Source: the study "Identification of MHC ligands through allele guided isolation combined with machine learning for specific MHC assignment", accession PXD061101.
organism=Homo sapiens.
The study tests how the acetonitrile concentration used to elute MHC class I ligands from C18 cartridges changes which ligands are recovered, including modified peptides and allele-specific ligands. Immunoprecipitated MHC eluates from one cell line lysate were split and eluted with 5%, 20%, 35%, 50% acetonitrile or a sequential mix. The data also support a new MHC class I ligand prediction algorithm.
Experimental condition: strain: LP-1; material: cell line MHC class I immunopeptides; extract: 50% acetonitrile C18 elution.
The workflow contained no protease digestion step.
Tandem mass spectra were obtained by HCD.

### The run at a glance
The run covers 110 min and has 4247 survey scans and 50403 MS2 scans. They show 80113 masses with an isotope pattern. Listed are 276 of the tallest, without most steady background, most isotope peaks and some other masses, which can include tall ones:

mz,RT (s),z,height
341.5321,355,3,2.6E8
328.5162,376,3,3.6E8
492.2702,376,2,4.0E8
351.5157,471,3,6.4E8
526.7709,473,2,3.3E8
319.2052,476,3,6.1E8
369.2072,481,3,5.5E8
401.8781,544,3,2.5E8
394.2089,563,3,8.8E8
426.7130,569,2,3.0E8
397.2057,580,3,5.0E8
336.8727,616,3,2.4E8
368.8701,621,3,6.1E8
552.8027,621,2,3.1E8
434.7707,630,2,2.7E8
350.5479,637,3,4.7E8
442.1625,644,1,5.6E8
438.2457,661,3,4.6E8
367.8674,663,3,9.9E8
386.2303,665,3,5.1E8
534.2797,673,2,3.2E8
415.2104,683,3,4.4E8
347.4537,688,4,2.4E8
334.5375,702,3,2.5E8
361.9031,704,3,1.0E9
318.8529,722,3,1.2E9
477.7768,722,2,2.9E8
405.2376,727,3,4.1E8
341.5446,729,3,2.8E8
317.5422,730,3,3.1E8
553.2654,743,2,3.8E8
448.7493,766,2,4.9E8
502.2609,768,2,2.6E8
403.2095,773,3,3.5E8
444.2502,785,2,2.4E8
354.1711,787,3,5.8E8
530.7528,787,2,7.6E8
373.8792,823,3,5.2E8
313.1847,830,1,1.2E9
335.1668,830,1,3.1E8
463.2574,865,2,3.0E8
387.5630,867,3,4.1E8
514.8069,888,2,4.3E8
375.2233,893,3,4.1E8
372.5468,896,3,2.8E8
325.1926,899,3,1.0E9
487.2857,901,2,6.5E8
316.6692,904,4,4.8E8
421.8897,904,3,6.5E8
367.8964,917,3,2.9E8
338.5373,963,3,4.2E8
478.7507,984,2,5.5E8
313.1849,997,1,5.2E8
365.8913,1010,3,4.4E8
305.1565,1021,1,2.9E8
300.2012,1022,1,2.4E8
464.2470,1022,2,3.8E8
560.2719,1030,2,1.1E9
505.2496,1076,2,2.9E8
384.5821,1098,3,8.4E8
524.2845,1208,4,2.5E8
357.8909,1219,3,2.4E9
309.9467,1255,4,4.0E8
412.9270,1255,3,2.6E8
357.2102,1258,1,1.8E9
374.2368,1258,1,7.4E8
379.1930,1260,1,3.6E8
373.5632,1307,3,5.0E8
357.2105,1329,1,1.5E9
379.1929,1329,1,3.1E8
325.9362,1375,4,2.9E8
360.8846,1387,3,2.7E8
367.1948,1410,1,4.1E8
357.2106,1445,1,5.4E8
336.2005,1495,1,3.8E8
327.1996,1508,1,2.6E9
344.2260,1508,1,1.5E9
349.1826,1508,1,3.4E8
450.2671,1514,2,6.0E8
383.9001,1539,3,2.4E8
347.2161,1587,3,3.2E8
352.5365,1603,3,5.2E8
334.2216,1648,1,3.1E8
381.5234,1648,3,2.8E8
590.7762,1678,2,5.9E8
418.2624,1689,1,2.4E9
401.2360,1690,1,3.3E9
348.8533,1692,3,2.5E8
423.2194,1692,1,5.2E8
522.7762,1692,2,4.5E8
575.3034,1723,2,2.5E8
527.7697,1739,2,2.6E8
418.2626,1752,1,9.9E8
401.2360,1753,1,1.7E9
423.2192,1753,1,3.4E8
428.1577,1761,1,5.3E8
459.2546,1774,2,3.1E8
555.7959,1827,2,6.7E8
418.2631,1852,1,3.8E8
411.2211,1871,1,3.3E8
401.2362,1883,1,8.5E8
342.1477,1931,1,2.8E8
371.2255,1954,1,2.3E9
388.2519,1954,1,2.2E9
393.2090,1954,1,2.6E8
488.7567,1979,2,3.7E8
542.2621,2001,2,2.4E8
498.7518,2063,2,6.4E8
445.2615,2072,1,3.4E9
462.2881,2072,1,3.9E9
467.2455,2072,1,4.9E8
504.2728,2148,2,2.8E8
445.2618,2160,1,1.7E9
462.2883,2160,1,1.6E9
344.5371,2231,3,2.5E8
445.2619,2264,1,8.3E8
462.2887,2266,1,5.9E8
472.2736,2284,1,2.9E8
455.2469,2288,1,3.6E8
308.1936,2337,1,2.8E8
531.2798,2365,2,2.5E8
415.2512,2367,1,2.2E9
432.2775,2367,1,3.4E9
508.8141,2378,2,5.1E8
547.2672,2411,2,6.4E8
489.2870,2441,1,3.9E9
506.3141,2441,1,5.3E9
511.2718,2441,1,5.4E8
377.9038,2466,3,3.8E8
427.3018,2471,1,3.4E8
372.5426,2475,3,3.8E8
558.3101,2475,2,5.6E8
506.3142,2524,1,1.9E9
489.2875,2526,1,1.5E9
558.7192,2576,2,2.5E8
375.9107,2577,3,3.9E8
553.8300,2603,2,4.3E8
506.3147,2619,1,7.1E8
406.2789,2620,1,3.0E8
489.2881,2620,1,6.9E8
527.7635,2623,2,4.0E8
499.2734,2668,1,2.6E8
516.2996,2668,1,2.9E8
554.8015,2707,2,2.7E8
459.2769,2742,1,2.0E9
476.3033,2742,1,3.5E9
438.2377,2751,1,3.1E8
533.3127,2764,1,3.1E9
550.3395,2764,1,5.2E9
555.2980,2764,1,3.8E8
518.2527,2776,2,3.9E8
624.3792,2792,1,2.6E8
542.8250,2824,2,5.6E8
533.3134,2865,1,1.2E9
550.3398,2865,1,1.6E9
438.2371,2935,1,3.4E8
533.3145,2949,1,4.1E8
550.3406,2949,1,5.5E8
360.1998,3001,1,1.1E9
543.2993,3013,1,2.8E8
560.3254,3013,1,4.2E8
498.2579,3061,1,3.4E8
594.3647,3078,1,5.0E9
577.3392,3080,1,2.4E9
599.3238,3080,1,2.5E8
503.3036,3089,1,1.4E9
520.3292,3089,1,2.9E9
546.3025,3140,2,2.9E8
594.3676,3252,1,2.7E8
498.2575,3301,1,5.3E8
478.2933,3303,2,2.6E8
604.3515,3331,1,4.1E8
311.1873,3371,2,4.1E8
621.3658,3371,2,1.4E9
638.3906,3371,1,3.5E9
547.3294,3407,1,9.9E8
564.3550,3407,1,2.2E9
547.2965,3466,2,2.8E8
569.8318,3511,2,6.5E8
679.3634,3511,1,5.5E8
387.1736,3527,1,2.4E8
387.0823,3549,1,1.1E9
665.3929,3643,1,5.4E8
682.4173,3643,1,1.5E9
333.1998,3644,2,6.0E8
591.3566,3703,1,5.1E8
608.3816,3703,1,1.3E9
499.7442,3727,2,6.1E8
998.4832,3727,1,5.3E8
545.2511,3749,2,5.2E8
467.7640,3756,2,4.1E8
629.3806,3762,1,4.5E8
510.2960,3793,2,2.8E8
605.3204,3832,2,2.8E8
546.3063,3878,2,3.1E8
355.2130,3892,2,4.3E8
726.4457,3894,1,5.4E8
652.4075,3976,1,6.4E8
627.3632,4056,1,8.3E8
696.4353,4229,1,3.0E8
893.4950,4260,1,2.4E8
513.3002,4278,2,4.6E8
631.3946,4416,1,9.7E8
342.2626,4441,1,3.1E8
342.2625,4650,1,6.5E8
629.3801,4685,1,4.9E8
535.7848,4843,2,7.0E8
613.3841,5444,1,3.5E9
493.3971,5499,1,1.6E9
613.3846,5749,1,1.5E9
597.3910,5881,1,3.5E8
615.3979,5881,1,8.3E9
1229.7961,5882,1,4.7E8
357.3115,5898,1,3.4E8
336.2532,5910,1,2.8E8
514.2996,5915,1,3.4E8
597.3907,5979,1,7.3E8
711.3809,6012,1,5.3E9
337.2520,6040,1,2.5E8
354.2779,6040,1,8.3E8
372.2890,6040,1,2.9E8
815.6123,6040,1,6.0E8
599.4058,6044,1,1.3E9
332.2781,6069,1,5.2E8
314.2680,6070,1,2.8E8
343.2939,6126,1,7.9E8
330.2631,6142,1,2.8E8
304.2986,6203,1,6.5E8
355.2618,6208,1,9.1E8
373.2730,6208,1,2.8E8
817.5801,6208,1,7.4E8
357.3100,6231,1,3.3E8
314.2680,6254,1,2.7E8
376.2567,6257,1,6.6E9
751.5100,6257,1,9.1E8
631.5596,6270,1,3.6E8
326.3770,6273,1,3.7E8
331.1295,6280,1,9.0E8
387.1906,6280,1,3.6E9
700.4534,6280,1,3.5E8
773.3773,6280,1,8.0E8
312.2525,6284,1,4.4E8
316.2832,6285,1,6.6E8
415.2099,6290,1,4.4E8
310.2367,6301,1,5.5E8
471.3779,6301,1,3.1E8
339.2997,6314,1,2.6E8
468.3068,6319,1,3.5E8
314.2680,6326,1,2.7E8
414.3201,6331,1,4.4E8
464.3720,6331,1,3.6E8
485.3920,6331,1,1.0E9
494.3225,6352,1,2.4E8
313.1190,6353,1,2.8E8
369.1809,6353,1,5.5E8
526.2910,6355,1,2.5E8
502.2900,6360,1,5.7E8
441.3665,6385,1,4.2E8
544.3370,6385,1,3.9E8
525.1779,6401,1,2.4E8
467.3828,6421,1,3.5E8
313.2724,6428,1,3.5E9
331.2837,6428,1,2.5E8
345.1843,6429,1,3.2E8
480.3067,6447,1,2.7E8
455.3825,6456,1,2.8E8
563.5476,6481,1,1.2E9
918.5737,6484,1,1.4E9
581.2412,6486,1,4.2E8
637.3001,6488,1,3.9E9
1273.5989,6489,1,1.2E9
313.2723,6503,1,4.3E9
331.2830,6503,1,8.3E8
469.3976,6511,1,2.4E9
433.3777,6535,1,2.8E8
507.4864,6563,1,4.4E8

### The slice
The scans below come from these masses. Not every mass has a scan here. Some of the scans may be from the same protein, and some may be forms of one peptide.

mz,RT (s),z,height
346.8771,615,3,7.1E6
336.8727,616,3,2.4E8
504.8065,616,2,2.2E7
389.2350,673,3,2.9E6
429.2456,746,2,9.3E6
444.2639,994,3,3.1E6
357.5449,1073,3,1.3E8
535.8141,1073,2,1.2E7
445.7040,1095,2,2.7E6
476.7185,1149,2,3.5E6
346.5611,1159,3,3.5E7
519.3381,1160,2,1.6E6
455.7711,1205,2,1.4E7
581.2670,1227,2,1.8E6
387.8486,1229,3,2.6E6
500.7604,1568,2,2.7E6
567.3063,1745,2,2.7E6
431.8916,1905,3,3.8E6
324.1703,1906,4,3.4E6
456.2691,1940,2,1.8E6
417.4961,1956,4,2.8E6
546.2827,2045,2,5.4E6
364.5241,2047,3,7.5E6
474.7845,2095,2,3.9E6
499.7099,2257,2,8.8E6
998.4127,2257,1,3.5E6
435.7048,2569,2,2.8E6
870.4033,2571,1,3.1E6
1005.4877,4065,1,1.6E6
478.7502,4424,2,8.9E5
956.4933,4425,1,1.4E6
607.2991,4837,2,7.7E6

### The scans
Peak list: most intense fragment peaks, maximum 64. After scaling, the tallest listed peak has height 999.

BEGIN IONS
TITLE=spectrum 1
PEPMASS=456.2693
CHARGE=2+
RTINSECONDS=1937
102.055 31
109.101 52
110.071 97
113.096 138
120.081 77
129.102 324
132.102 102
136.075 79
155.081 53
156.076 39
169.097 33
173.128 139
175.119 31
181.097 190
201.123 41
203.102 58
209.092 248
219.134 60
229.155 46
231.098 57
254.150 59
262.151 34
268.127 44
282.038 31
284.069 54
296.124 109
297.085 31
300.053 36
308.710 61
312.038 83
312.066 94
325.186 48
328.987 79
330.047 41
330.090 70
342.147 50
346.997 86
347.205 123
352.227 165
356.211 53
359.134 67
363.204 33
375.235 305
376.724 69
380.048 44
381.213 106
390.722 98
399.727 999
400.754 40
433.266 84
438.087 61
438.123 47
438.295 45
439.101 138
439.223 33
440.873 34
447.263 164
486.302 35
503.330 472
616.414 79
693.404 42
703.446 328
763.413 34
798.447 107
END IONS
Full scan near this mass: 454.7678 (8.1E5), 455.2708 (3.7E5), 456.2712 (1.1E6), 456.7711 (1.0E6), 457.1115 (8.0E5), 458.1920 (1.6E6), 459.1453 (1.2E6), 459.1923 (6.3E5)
Candidate: [Gln->pyro-Glu]-QPSLKRSL, probability 99%
Protein: 26S proteasome non-ATPase regulatory subunit 3 (PSMD3, O43242)
Ions assigned: y1 132.102; a2 181.097; y2-H2O 201.123; b2 209.092; y2 219.134; a3 268.127; b3 296.124; y5++ 308.710; b6++ 347.205; y6++ 352.227; y3 375.235; b7++ 390.722; y7++ 400.754; parent-H2O++ 447.263; y4-NH3 486.302; y4 503.330; y5 616.414; b6 693.404; y6 703.446; b7-NH3 763.413

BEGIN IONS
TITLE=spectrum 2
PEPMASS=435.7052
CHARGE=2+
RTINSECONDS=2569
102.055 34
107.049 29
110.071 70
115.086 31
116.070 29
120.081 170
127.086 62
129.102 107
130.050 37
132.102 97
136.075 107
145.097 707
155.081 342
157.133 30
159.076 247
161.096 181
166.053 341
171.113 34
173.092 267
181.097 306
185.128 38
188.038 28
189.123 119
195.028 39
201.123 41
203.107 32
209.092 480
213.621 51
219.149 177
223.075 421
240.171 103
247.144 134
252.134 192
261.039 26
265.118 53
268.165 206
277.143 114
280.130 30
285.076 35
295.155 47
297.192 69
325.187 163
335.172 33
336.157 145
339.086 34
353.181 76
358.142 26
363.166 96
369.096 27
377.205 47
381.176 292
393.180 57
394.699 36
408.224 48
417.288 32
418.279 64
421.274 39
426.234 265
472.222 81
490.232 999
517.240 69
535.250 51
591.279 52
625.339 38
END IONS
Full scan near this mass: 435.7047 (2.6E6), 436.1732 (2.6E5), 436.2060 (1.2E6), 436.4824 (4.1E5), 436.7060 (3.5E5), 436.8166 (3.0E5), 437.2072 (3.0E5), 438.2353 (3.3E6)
Candidate: [Gln->pyro-Glu]-QPATPGLGM[Oxidation], probability 99%
Protein: Transmembrane emp24 domain-containing protein 9 (TMED9, Q9BVK6)
Ions assigned: y1-CH4SO 102.055; internal-PG-CO 127.086; internal-AT-CO 145.097; internal-PG 155.081; y2-CH4SO 159.076; y1 166.053; internal-GL 171.113; internal-AT 173.092; a2 181.097; b2 209.092; y2 223.075; a3 252.134; internal-PGL 268.165; b3 280.130; internal-PGLG 325.187; y3 336.157; a4 353.181; b4-H2O 363.166; b4 381.176; y4 393.180; y5-CH4SO 426.234; y5 490.232; b6-H2O 517.240; b6 535.250; y6 591.279

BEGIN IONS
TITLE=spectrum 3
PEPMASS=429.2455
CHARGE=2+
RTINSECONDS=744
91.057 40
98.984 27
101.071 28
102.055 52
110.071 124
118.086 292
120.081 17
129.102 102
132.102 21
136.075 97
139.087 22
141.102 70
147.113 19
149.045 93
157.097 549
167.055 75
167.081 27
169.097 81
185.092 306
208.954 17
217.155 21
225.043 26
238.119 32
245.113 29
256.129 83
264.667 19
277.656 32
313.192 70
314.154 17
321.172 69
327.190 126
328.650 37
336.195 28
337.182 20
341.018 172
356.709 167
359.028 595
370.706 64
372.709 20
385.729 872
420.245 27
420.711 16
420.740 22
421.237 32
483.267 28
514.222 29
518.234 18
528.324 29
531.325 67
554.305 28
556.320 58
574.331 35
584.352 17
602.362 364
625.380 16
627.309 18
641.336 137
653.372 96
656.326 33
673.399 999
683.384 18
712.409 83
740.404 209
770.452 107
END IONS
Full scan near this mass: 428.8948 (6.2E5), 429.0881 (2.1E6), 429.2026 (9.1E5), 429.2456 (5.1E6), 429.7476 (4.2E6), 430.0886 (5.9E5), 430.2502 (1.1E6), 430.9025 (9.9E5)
Candidate: SPAARTGVV, probability 99%
Protein: Neuroblast differentiation-associated protein AHNAK (AHNAK, Q09666)
Ions assigned: y1 118.086; internal-PA-CO 141.102; a2 157.097; b2-H2O 167.081; internal-PA 169.097; b2 185.092; y2 217.155; b3-H2O 238.119; b3 256.129; b7++ 321.172; b8++ 370.706; y8++ 385.729; parent-H2O++ 420.245; b5 483.267; y5 531.325; internal-PAARTG 554.305; y6-H2O 584.352; y6 602.362; b7 641.336; y7 673.399; a8 712.409; b8 740.404; y8 770.452

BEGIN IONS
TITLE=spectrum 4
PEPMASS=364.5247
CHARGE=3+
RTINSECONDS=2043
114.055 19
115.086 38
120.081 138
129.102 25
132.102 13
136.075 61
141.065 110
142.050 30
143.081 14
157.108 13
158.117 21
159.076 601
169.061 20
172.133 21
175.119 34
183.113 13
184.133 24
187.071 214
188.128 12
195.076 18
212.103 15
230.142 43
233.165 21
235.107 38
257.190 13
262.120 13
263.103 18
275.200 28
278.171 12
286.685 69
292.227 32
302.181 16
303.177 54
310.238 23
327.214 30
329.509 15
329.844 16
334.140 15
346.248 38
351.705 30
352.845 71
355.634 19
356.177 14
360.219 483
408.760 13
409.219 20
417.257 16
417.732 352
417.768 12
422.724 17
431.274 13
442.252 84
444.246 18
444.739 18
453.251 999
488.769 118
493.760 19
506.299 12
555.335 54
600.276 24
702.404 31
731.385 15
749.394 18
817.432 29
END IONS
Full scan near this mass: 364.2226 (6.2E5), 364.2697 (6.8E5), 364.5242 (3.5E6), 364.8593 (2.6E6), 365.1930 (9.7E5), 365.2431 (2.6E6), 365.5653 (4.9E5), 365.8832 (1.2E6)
Candidate: DAADFIRAGR, probability 99%
Protein: Glycine amidinotransferase, mitochondrial (GATM, P50440)
Ions assigned: internal-AA-CO 115.086; imm. F 120.081; internal-AA 143.081; y1-H2O 157.108; a2 159.076; b2-H2O 169.061; y1 175.119; b2 187.071; y4++ 230.142; internal-DF-CO 235.107; internal-DF 263.103; y5-NH3++ 278.171; y5++ 286.685; y3 303.177; internal-ADF 334.140; y6-NH3++ 351.705; y6++ 360.219; y7-NH3++ 409.219; internal-FIR 417.257; y7++ 417.732; y4-NH3 442.252; y8-H2O++ 444.246; y8-NH3++ 444.739; y8++ 453.251; y9++ 488.769; y5-NH3 555.335; y6-NH3 702.404; y7-NH3 817.432

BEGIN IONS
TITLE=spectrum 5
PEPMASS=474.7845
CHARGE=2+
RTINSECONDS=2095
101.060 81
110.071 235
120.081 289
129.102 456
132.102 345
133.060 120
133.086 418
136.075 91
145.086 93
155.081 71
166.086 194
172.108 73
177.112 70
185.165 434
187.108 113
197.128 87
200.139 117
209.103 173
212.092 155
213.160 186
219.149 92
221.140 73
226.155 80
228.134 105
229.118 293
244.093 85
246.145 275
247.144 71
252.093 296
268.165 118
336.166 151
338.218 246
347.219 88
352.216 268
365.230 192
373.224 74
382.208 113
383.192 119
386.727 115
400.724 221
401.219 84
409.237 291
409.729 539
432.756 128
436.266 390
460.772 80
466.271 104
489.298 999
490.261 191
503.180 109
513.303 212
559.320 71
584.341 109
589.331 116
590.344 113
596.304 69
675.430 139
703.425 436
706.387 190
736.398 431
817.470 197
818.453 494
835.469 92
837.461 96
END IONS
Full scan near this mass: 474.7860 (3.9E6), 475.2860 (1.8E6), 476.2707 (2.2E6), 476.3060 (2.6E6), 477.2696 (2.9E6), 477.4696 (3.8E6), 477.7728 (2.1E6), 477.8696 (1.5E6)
Candidate: KVHAPGLNL, probability 99%
Protein: Neuroblast differentiation-associated protein AHNAK (AHNAK, Q09666)
Ions assigned: imm. H 110.071; y1 132.102; y2-H2O 228.134; y2-NH3 229.118; y2 246.145; internal-PGL 268.165; b3-H2O 347.219; b7++ 352.216; b3 365.230; internal-PGLN 382.208; b8-NH3++ 400.724; b8++ 409.237; b4 436.266; parent-NH3++ 466.271; y5 513.303; y6 584.341; b6 590.344; a7 675.430; b7 703.425; b8 817.470

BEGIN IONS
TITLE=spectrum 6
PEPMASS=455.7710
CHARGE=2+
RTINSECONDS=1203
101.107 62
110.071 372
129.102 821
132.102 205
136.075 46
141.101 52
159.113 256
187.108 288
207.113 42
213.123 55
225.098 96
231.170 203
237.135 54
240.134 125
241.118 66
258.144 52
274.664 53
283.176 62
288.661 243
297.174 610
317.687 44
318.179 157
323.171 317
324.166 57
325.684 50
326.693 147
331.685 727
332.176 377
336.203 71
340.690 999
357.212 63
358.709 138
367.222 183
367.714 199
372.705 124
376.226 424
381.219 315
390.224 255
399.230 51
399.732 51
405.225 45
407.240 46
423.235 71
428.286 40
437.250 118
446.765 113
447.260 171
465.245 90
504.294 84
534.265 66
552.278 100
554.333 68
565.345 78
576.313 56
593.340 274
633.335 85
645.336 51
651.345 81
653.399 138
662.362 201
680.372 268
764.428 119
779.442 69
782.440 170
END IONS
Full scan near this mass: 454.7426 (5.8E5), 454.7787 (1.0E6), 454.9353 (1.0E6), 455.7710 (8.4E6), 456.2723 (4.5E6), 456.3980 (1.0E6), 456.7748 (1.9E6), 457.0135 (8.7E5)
Candidate: KEVVHSVL, probability 99%
Protein: MAP kinase-activating death domain protein (MADD, Q8WXG6)
Ions assigned: a1 101.107; imm. H 110.071; y1 132.102; internal-SV-CO 159.113; internal-SV 187.108; internal-HS 225.098; y2 231.170; internal-VH 237.135; b2-H2O 240.134; b2-NH3 241.118; b2 258.144; b5-NH3++ 288.661; b5++ 297.174; internal-VHS 324.166; b6-H2O++ 331.685; b6-NH3++ 332.176; internal-VVH 336.203; b6++ 340.690; b3 357.212; b7-H2O++ 381.219; b7++ 390.224; internal-VVHS 423.235; y4-H2O 437.250; parent-H2O++ 446.765; parent-NH3++ 447.260; internal-EVVH 465.245; y5 554.333; a5 565.345; b5-NH3 576.313; b5 593.340; y6 653.399; b6-H2O 662.362; b6 680.372; y7-H2O 764.428; b7 779.442; y7 782.440

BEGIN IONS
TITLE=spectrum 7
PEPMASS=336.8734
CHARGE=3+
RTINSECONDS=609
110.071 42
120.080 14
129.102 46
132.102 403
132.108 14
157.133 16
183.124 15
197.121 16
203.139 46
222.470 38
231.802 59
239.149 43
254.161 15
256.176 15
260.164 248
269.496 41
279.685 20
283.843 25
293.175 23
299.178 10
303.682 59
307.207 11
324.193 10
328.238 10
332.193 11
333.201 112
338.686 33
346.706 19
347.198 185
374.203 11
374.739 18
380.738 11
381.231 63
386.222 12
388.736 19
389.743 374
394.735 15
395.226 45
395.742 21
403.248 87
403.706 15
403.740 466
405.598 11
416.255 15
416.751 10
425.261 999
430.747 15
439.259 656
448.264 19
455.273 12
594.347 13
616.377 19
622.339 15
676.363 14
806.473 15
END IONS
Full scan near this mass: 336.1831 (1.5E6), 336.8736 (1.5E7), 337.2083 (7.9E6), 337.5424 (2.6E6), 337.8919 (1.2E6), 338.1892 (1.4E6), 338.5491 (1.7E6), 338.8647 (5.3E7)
Candidate: VRHGRSLAL, probability 99%
Protein: Stalled ribosome sensor GCN1 (GCN1, Q92616)
Ions assigned: imm. H 110.071; b2-NH3++ 120.080; y1 132.102; b3++ 197.121; y2 203.139; b2-NH3 239.149; b2 256.176; b5++ 303.682; b6-NH3++ 338.686; b6++ 347.198; b7-H2O++ 394.735; b7-NH3++ 395.226; b7++ 403.740; b8-NH3++ 430.747; b8++ 439.259; y8++ 455.273; y6 616.377; b6-NH3 676.363; b7 806.473

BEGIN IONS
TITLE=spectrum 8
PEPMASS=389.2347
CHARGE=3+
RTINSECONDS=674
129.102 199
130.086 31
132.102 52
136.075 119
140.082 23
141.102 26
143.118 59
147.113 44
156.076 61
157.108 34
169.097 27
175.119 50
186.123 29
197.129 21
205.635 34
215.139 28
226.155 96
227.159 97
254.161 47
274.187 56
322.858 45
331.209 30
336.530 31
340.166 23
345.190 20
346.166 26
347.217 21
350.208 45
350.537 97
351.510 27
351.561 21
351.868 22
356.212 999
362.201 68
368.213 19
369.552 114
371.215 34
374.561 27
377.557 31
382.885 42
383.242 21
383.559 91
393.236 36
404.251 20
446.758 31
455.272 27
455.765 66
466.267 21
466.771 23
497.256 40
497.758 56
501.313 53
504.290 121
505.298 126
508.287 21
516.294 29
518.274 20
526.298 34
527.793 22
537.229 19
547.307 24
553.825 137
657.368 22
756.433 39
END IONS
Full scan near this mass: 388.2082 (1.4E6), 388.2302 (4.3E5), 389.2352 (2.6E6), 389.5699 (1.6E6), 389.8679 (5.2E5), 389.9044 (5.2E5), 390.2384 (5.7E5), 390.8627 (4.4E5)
Candidate: RPRPGTGLGRV, probability 99%
Protein: Transmembrane emp24 domain-containing protein 9 (TMED9, Q9BVK6)
Ions assigned: b3++ 205.635; b2 254.161; y2 274.187; y3 331.209; parent-NH3+++ 383.559; b3-NH3 393.236; b9++ 446.758; y5 501.313; y10++ 505.298; b10-NH3++ 516.294; b5-NH3 547.307; y8 756.433

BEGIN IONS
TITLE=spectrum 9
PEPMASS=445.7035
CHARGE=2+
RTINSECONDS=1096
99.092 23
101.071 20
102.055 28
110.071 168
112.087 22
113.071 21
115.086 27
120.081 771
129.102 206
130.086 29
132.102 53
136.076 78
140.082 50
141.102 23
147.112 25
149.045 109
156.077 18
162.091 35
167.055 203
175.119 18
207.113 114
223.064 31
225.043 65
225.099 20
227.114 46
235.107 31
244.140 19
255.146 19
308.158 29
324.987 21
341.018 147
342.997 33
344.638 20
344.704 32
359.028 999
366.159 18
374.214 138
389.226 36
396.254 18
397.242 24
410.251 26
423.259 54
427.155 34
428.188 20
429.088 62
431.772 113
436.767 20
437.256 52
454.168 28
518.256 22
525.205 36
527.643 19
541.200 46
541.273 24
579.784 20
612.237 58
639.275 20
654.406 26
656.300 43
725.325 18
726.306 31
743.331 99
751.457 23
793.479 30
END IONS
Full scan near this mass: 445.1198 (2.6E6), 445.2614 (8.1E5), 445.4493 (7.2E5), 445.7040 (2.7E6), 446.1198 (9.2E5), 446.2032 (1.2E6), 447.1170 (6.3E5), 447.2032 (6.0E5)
Candidate: FSDSHNAL, probability 95%
Protein: Nuclear pore membrane glycoprotein 210 (NUP210, Q8TEM1)
Ions assigned: imm. H 110.071; imm. F 120.081; y1 132.102; a2 207.113; b2 235.107; b6++ 344.638; internal-SDSH 427.155; internal-DSHN 454.168; y5 541.273; y6-NH3 639.275; y6 656.300; y7-H2O 725.325; y7-NH3 726.306; y7 743.331

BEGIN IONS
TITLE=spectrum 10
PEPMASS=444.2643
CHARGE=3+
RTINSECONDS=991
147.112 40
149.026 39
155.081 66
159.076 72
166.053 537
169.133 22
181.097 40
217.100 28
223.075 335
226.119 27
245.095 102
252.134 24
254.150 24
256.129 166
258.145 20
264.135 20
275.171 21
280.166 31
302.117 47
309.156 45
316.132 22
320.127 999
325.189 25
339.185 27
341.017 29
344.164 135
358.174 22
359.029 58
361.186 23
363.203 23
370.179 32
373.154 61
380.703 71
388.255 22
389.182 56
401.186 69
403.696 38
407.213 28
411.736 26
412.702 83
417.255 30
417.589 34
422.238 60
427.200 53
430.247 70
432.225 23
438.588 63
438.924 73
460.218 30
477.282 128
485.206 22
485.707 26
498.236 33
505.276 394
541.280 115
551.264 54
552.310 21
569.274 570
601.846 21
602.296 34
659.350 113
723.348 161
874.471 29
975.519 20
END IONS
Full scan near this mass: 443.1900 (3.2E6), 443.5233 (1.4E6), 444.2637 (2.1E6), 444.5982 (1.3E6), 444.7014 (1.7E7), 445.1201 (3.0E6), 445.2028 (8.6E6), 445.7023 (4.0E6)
Candidate: KVKTPEM[Oxidation]IIQK, probability 90%
Protein: Neuroblast differentiation-associated protein AHNAK (AHNAK, Q09666)
Ions assigned: y1 147.112; y2-NH3 258.145; y2 275.171; y6-NH3++ 380.703; y3 388.255; b7-NH3++ 407.213; parent-NH3+++ 438.588; parent-NH3+++ iso1 438.924; y9++ 552.310; y10++ 601.846; y7 874.471; y8 975.519

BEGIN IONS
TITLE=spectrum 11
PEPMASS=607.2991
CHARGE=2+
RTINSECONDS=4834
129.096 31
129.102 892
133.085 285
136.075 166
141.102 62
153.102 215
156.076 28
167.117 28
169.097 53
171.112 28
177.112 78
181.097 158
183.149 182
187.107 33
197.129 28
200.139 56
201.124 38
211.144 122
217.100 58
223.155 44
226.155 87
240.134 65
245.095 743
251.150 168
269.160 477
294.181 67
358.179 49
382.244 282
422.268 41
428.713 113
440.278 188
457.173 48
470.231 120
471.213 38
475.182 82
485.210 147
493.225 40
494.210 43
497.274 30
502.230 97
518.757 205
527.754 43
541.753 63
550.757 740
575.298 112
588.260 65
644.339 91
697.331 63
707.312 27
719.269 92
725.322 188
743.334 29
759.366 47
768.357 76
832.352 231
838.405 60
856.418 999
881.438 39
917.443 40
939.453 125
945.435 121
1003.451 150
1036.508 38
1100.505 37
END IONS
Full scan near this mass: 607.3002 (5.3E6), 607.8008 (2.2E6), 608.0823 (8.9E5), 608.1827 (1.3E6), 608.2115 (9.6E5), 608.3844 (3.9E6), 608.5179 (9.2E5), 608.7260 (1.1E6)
Candidate: IPM[Oxidation]PDFDLHL, probability 99%
Protein: Neuroblast differentiation-associated protein AHNAK (AHNAK, Q09666)
Ions assigned: a2 183.149; b2 211.144; internal-PM[Oxidation]-CO 217.100; internal-PM[Oxidation] 245.095; y2-H2O 251.150; y2 269.160; b3-CH4SO 294.181; b3 358.179; y3 382.244; y7++ 428.713; internal-PM[Oxidation]PD 457.173; y8-CH4SO++ 470.231; internal-PDFD 475.182; y8-H2O++ 493.225; y4 497.274; y8++ 502.230; y9-CH4SO++ 518.757; b9++ 541.753; y9++ 550.757; parent-CH4SO++ 575.298; y5 644.339; internal-PM[Oxidation]PDFD 719.269; internal-PDFDLH 725.322; y6 759.366; b7-CH4SO 768.357; b7 832.352; y7-H2O 838.405; y7 856.418; b8-CH4SO 881.438; a8 917.443; y8-CH4SO 939.453; b8 945.435; y8 1003.451; y9-CH4SO 1036.508; y9 1100.505

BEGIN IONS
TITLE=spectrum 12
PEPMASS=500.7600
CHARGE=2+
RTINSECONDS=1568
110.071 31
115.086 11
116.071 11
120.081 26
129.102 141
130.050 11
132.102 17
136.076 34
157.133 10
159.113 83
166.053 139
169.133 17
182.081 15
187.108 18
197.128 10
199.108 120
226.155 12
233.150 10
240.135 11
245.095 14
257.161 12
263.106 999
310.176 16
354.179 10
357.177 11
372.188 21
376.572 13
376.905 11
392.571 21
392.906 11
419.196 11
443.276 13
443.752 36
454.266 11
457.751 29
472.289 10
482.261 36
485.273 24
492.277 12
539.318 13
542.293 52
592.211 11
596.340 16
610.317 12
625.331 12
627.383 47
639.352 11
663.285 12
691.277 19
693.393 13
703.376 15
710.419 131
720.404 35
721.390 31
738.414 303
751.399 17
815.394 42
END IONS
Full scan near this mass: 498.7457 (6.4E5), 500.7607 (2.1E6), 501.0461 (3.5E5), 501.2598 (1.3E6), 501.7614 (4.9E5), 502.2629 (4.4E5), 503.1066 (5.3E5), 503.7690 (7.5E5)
Candidate: KQDLGPVPM[Oxidation], probability 99%
Protein: HLA class II histocompatibility antigen gamma chain (CD74, P04233)
Ions assigned: y1 166.053; internal-PV-CO 169.133; internal-PV 197.128; y2-CH4SO 199.108; b2-NH3 240.135; y2-H2O 245.095; b2 257.161; y2 263.106; b3-H2O 354.179; internal-QDL 357.177; b3 372.188; b4 485.273; b5 542.293; b6 639.352; a7 710.419; b7-H2O 720.404; b7-NH3 721.390; b7 738.414

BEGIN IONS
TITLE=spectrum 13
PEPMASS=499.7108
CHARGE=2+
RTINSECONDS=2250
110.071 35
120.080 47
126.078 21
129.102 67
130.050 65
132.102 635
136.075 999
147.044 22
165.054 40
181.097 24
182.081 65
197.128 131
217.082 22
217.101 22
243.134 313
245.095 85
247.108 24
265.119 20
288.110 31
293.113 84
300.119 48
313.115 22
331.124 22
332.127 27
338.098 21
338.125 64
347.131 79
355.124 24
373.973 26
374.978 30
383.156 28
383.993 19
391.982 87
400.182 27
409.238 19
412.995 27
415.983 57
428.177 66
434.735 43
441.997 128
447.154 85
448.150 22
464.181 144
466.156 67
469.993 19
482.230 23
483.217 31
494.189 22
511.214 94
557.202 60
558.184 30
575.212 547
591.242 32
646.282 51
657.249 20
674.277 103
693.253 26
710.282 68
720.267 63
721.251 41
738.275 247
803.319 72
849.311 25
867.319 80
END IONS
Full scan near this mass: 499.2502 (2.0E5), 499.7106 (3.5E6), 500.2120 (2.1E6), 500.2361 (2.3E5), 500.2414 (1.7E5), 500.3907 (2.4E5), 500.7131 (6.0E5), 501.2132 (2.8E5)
Candidate: M[Oxidation]PSDQYEL, probability 99%
Protein: Nuclear pore membrane glycoprotein 210 (NUP210, Q8TEM1)
Ions assigned: y1 132.102; imm. Y 136.075; b2-CH4SO 181.097; a2 217.101; y2-H2O 243.134; b2 245.095; internal-YE-CO 265.119; internal-YE 293.113; internal-PSD 300.119; internal-SDQ-H2O 313.115; internal-SDQ 331.124; b3 332.127; b4-CH4SO 383.156; internal-PSDQ 428.177; b4 447.154; internal-SDQY 494.189; b5-CH4SO 511.214; b5-H2O 557.202; b5-NH3 558.184; b5 575.212; internal-PSDQY 591.242; b6-CH4SO 674.277; a6 710.282; b6-H2O 720.267; b6-NH3 721.251; b6 738.275; b7-CH4SO 803.319; b7-H2O 849.311; b7 867.319

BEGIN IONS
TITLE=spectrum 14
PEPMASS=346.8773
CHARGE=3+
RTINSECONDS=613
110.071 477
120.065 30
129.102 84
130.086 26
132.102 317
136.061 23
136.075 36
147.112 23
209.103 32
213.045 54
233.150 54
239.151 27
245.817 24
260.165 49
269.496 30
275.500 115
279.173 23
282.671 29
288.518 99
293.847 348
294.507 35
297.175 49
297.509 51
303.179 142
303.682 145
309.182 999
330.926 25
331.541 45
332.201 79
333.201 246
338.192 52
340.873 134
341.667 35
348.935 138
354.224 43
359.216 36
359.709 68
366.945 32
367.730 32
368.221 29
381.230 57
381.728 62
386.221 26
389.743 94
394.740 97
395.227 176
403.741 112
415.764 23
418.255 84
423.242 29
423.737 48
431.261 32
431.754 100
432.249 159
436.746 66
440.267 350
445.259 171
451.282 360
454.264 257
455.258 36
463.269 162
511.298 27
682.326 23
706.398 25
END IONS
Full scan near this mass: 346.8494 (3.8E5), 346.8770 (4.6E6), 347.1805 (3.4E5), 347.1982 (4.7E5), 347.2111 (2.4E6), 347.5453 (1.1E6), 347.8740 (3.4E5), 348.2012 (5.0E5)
Candidate: HARLRTATL, probability 85%; else something unlisted, probability 15%
Protein: 26S proteasome non-ATPase regulatory subunit 3 (PSMD3, O43242)
Ions assigned: imm. H 110.071; y1 132.102; b2 209.103; y2 233.150; b5-NH3++ 309.182; parent-H2O+++ 340.873; b6-H2O++ 359.216; b6-NH3++ 359.709; b6++ 368.221; b7-NH3++ 395.227; b7++ 403.741; y7++ 415.764; b8-H2O++ 445.259; y8++ 451.282; b8++ 454.264

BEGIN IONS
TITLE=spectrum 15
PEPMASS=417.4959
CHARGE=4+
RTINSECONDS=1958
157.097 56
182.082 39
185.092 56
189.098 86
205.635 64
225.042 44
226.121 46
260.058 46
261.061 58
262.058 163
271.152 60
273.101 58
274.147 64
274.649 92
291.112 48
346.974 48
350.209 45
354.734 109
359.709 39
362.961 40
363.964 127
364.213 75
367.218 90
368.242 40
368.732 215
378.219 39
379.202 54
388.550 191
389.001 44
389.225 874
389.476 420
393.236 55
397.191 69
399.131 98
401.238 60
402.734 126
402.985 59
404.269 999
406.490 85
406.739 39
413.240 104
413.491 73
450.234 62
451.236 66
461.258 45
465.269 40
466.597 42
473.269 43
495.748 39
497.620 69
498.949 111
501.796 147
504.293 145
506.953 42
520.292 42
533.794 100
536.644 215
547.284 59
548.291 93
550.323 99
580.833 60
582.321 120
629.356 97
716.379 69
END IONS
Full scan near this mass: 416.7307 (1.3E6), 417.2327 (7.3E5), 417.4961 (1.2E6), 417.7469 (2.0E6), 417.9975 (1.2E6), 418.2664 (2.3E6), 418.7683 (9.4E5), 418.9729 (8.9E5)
Candidate: RPRPGTGLGRVMRTL, probability 90%
Protein: Transmembrane emp24 domain-containing protein 9 (TMED9, Q9BVK6)
Ions assigned: b3++ 205.635; b10+++ 350.209; b3-NH3 393.236; parent-NH3++++ 413.240; parent-NH3++++ iso1 413.491; y9++ 501.796; y14+++ 504.293; y4 520.292; y11++ 580.833; y12++ 629.356

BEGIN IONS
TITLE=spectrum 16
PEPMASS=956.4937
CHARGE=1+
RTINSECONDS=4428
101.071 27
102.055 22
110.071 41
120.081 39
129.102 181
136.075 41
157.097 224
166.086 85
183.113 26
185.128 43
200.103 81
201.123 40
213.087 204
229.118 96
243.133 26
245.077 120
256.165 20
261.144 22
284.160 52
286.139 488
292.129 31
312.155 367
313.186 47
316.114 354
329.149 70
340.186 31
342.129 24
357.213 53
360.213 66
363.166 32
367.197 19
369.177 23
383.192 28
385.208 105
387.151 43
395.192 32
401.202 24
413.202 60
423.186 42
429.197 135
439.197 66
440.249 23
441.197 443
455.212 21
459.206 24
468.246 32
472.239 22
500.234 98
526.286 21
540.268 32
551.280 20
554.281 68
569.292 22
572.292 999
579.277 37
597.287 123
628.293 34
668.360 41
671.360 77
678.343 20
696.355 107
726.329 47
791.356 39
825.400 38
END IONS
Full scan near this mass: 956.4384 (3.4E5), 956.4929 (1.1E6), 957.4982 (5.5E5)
Candidate: GVEVPDVEL, probability 99%
Protein: Neuroblast differentiation-associated protein AHNAK (AHNAK, Q09666)
Ions assigned: imm. E 102.055; a2 129.102; b2 157.097; internal-VE-CO 201.123; internal-PD 213.087; internal-VE 229.118; y2-H2O 243.133; y2 261.144; b3 286.139; internal-VPD 312.155; a4 357.213; y3 360.213; b4-H2O 367.197; b4 385.208; internal-EVPD 441.197; y5-H2O 554.281; a6 569.292; y5 572.292; b6-H2O 579.277; b6 597.287; a7 668.360; y6 671.360; b7-H2O 678.343; b7 696.355; b8 825.400

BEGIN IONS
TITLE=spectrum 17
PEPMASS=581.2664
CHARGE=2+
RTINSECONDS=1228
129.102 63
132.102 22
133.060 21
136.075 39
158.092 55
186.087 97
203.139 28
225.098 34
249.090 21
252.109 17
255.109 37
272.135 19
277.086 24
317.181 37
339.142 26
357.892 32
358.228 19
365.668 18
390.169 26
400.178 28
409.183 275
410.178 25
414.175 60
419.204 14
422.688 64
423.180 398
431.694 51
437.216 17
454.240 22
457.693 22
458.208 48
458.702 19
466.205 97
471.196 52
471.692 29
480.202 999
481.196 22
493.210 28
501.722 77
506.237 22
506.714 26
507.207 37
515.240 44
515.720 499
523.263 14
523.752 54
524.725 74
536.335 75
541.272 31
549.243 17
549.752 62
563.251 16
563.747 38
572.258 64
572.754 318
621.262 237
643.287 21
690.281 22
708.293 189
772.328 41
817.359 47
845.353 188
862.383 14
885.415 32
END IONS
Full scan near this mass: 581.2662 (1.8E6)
Against scan 9, the neutral mass is about 271.13 Da heavier. The peaks in common include scan 9's y1 and y5. Shifted by that mass, divided by the ion's charge: scan 9's b2 to 506.237 (b4 here), b6++ to 480.202 (b8++ here).
Candidate: DRFSDSHNAL, probability 99%
Protein: Nuclear pore membrane glycoprotein 210 (NUP210, Q8TEM1)
Ions assigned: y1 132.102; internal-NA-CO 158.092; internal-NA 186.087; y2 203.139; internal-SH 225.098; internal-HN 252.109; b2-NH3 255.109; b2 272.135; y3 317.181; internal-SHN 339.142; internal-SHNA 410.178; b7-H2O++ 414.175; b3 419.204; b7++ 423.180; y4-NH3 437.216; y4 454.240; b8-H2O++ 471.196; b8-NH3++ 471.692; b8++ 480.202; b4 506.237; b9-H2O++ 506.714; b9-NH3++ 507.207; y9-NH3++ 515.240; b9++ 515.720; y5-H2O 523.263; y9++ 523.752; y5 541.272; parent-H2O++ 572.258; parent-NH3++ 572.754; b5 621.262; b6-H2O 690.281; b6 708.293; a7 817.359; b7 845.353

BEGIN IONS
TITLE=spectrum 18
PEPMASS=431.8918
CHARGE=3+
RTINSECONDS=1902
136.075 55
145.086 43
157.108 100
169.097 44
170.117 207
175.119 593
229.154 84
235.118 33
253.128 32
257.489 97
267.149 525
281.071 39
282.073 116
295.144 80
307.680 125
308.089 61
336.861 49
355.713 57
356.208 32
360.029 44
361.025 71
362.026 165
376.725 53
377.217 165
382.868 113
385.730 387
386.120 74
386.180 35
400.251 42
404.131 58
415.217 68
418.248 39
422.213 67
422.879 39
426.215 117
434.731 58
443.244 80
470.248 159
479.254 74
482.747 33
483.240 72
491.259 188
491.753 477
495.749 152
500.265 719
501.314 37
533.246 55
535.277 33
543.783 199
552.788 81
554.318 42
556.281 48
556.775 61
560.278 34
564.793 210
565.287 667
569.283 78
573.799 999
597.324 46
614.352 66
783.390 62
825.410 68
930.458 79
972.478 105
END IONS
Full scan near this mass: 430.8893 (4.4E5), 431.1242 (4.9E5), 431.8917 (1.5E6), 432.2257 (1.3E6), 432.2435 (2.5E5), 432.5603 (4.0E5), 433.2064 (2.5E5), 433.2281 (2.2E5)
Candidate: FFNDRPWRR, probability 99%
Protein: Laminin subunit gamma-1 (LAMC1, P11047)
Ions assigned: y1-H2O 157.108; y1 175.119; a2 267.149; b2 295.144; y4++ 307.680; y5-NH3++ 377.217; y8+++ 382.868; y5++ 385.730; internal-NDR 386.180; parent-NH3+++ 426.215; y6-NH3++ 434.731; y6++ 443.244; y7-H2O++ 491.259; y7-NH3++ 491.753; y7++ 500.265; internal-FNDR 533.246; b8++ 560.278; y8-H2O++ 564.793; y8-NH3++ 565.287; y8++ 573.799; y4-NH3 597.324; y4 614.352

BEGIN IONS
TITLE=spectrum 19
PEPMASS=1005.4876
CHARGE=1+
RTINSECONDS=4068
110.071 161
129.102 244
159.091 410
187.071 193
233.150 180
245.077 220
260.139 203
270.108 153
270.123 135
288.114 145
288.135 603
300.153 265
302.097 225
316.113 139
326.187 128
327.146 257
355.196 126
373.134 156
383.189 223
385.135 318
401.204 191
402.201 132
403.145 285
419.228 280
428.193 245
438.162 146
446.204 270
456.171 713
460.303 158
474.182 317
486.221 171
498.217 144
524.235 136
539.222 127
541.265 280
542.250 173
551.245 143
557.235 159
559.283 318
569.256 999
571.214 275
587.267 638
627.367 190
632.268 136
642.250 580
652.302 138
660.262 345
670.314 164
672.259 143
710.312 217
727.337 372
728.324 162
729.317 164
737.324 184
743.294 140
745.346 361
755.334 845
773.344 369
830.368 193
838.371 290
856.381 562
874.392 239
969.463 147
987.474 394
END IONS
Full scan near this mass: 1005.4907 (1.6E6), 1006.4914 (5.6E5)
Candidate: IADEGTWTL, probability 90%
Protein: NudC domain-containing protein 2 (NUDCD2, Q8WVJ2)
Ions assigned: imm. W 159.091; y2 233.150; b3 300.153; internal-DEG 302.097; internal-ADE 316.113; internal-ADEG 373.134; internal-DEGT 403.145; y3 419.228; internal-GTWT 446.204; b5 486.221; y5-H2O 559.283; b6-H2O 569.256; b6 587.267; a7 745.346; b7-H2O 755.334; b7 773.344; b8-H2O 856.381; b8 874.392; parent-H2O 987.474

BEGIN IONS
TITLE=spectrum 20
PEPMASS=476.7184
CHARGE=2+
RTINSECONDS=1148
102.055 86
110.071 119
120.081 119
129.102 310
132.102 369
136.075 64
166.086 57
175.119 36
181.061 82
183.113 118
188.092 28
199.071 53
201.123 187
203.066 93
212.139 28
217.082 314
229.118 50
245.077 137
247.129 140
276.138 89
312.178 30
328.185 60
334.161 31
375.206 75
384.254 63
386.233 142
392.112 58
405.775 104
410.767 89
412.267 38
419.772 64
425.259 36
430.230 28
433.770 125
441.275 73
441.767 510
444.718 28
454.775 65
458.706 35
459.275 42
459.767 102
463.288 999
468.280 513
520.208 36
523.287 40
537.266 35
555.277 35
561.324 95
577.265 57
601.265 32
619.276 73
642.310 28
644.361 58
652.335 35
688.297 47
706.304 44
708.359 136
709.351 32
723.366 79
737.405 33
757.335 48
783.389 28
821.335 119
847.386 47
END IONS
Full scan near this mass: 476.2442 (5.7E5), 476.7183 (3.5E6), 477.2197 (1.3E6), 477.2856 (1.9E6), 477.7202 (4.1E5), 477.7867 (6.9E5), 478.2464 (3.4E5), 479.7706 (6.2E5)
Candidate: DEM[Oxidation]KVSDL, probability 99%
Protein: Laminin subunit gamma-1 (LAMC1, P11047)
Ions assigned: imm. E 102.055; y1 132.102; a2 217.082; y2-H2O 229.118; b2 245.077; y2 247.129; y3 334.161; internal-M[Oxidation]KV 375.206; b3 392.112; internal-KVSD 430.230; parent-CH4SO++ 444.718; b4 520.208; b5-CH4SO 555.277; y5 561.324; b5-H2O 601.265; b5 619.276; b6-CH4SO 642.310; y6-CH4SO 644.361; b6-H2O 688.297; b6 706.304; y6 708.359; b7-CH4SO 757.335; b7 821.335

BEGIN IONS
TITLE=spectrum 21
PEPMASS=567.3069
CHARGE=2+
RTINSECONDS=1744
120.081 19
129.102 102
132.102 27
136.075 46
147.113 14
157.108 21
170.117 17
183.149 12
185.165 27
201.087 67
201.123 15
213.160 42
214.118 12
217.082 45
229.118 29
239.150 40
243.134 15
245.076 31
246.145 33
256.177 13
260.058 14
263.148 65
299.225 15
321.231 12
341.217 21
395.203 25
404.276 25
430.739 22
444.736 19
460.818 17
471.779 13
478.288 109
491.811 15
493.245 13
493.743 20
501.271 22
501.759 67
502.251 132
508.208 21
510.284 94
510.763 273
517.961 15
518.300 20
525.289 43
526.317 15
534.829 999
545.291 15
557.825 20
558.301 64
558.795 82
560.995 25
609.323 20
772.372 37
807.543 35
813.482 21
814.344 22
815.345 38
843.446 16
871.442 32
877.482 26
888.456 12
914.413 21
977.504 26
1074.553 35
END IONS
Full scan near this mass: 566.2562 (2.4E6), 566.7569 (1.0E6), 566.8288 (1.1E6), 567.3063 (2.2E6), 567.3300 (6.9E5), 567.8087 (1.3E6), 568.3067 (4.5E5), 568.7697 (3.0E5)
Candidate: RPRDYTVNL, probability 99%
Protein: Mediator of RNA polymerase II transcription subunit 26 (MED26, O95402)
Ions assigned: y1 132.102; imm. Y 136.075; y2-NH3 229.118; y2 246.145; b4++ 263.148; b6++ 395.203; b7++ 444.736; b8-NH3++ 493.245; b8++ 501.759; b4 525.289; parent-H2O++ 558.301; parent-NH3++ 558.795; y5 609.323; b6-NH3 772.372; b7-NH3 871.442; y8 977.504

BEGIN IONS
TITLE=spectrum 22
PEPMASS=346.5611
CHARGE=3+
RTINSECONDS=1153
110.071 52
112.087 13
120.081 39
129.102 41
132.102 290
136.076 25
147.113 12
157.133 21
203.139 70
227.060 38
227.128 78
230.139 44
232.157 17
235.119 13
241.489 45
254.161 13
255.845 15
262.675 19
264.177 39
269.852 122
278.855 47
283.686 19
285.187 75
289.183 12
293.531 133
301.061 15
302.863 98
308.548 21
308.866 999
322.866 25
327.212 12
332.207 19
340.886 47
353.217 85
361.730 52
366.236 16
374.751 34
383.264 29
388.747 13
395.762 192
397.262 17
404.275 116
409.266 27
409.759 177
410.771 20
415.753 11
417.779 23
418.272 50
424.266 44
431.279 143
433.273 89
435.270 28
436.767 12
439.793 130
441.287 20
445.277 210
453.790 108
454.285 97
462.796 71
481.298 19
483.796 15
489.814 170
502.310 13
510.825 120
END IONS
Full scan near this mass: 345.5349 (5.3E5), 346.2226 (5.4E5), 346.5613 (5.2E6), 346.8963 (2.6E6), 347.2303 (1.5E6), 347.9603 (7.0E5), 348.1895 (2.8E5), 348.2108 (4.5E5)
Candidate: RPRRVGIAL, probability 99%
Protein: Tripartite motif-containing protein 26 (TRIM26, Q12899)
Ions assigned: imm. R-NH3 112.087; y1 132.102; y2 203.139; b2 254.161; b4++ 283.686; parent-NH3+++ 340.886; b6-NH3++ 353.217; b6++ 361.730; b7-H2O++ 409.266; b7-NH3++ 409.759; b7++ 418.272; y8++ 441.287; b8-NH3++ 445.277; b8++ 453.790

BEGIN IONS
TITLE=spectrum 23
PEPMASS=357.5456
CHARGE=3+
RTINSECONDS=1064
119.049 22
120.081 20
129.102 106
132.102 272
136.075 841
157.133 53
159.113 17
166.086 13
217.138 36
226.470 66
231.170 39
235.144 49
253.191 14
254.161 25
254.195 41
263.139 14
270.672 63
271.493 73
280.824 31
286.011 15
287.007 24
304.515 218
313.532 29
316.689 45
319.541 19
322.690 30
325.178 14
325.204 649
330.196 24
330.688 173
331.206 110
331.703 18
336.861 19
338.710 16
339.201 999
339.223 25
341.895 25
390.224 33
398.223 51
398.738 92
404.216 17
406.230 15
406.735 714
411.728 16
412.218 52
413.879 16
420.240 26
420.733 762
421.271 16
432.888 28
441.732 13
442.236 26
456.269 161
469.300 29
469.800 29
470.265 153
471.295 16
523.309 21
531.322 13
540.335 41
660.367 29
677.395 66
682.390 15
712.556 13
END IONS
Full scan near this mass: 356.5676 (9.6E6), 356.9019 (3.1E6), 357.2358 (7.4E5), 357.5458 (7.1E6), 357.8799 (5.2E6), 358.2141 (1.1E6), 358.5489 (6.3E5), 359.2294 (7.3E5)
Candidate: RRLNHYVL, probability 99%
Protein: 26S proteasome non-ATPase regulatory subunit 3 (PSMD3, O43242)
Ions assigned: y1 132.102; imm. Y 136.075; y2 231.170; internal-YV-CO 235.144; internal-YV 263.139; b4++ 270.672; b5-H2O++ 330.196; b5-NH3++ 330.688; b5++ 339.201; b6-H2O++ 411.728; b6-NH3++ 412.218; b6++ 420.733; b7++ 470.265; b4-NH3 523.309; b4 540.335; b5-NH3 660.367; b5 677.395

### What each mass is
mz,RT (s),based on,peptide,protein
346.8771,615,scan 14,HARLRTATL,PSMD3
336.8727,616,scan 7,VRHGRSLAL,GCN1
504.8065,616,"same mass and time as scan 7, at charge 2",VRHGRSLAL,GCN1
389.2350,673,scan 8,RPRPGTGLGRV,TMED9
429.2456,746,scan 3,SPAARTGVV,AHNAK
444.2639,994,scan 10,KVKTPEM[Oxidation]IIQK,AHNAK
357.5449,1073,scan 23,RRLNHYVL,PSMD3
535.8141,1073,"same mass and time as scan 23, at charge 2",RRLNHYVL,PSMD3
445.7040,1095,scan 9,FSDSHNAL,NUP210
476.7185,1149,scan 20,DEM[Oxidation]KVSDL,LAMC1
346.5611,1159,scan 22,RPRRVGIAL,TRIM26
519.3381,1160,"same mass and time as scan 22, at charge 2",RPRRVGIAL,TRIM26
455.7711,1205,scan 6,KEVVHSVL,MADD
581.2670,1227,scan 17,DRFSDSHNAL,NUP210
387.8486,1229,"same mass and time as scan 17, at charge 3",DRFSDSHNAL,NUP210
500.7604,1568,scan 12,KQDLGPVPM[Oxidation],CD74
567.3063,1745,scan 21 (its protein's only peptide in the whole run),RPRDYTVNL,MED26 (rests on one peptide)
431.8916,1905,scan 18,FFNDRPWRR,LAMC1
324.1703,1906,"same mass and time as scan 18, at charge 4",FFNDRPWRR,LAMC1
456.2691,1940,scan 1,[Gln->pyro-Glu]-QPSLKRSL,PSMD3
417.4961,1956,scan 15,RPRPGTGLGRVMRTL,TMED9
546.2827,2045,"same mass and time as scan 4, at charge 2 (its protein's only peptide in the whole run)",DAADFIRAGR,GATM (rests on one peptide)
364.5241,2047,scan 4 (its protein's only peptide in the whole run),DAADFIRAGR,GATM (rests on one peptide)
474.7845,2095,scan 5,KVHAPGLNL,AHNAK
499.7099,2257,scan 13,M[Oxidation]PSDQYEL,NUP210
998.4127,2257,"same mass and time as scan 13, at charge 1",M[Oxidation]PSDQYEL,NUP210
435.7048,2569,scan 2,[Gln->pyro-Glu]-QPATPGLGM[Oxidation],TMED9
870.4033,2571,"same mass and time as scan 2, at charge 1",[Gln->pyro-Glu]-QPATPGLGM[Oxidation],TMED9
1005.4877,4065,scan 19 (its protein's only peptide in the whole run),IADEGTWTL,NUDCD2 (rests on one peptide)
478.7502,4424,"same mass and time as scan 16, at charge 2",GVEVPDVEL,AHNAK
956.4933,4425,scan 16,GVEVPDVEL,AHNAK
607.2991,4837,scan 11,IPM[Oxidation]PDFDLHL,AHNAK

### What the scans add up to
- Scans 1, 14 and 23: 3 peptides of 26S proteasome non-ATPase regulatory subunit 3 (PSMD3, O43242). These scans cover residues 106-113, 232-240 and 350-357 of its 534 residues.
- Scans 2, 8 and 15: 3 peptides of Transmembrane emp24 domain-containing protein 9 (TMED9, Q9BVK6). These scans cover residues 11-25 and 77-85 of its 235 residues.
- Scans 3, 5, 10, 11 and 16: 5 peptides of Neuroblast differentiation-associated protein AHNAK (AHNAK, Q09666). These scans cover residues 41-49, 487-497, 1890-1898, 2963-2972 and 5323-5331 of its 5890 residues.
- Scans 9, 13 and 17: 3 peptides of Nuclear pore membrane glycoprotein 210 (NUP210, Q8TEM1). These scans cover residues 168-177 and 276-283 of its 1887 residues.
- Scans 18 and 20: 2 peptides of Laminin subunit gamma-1 (LAMC1, P11047). These scans cover residues 322-330 and 1547-1554 of its 1609 residues.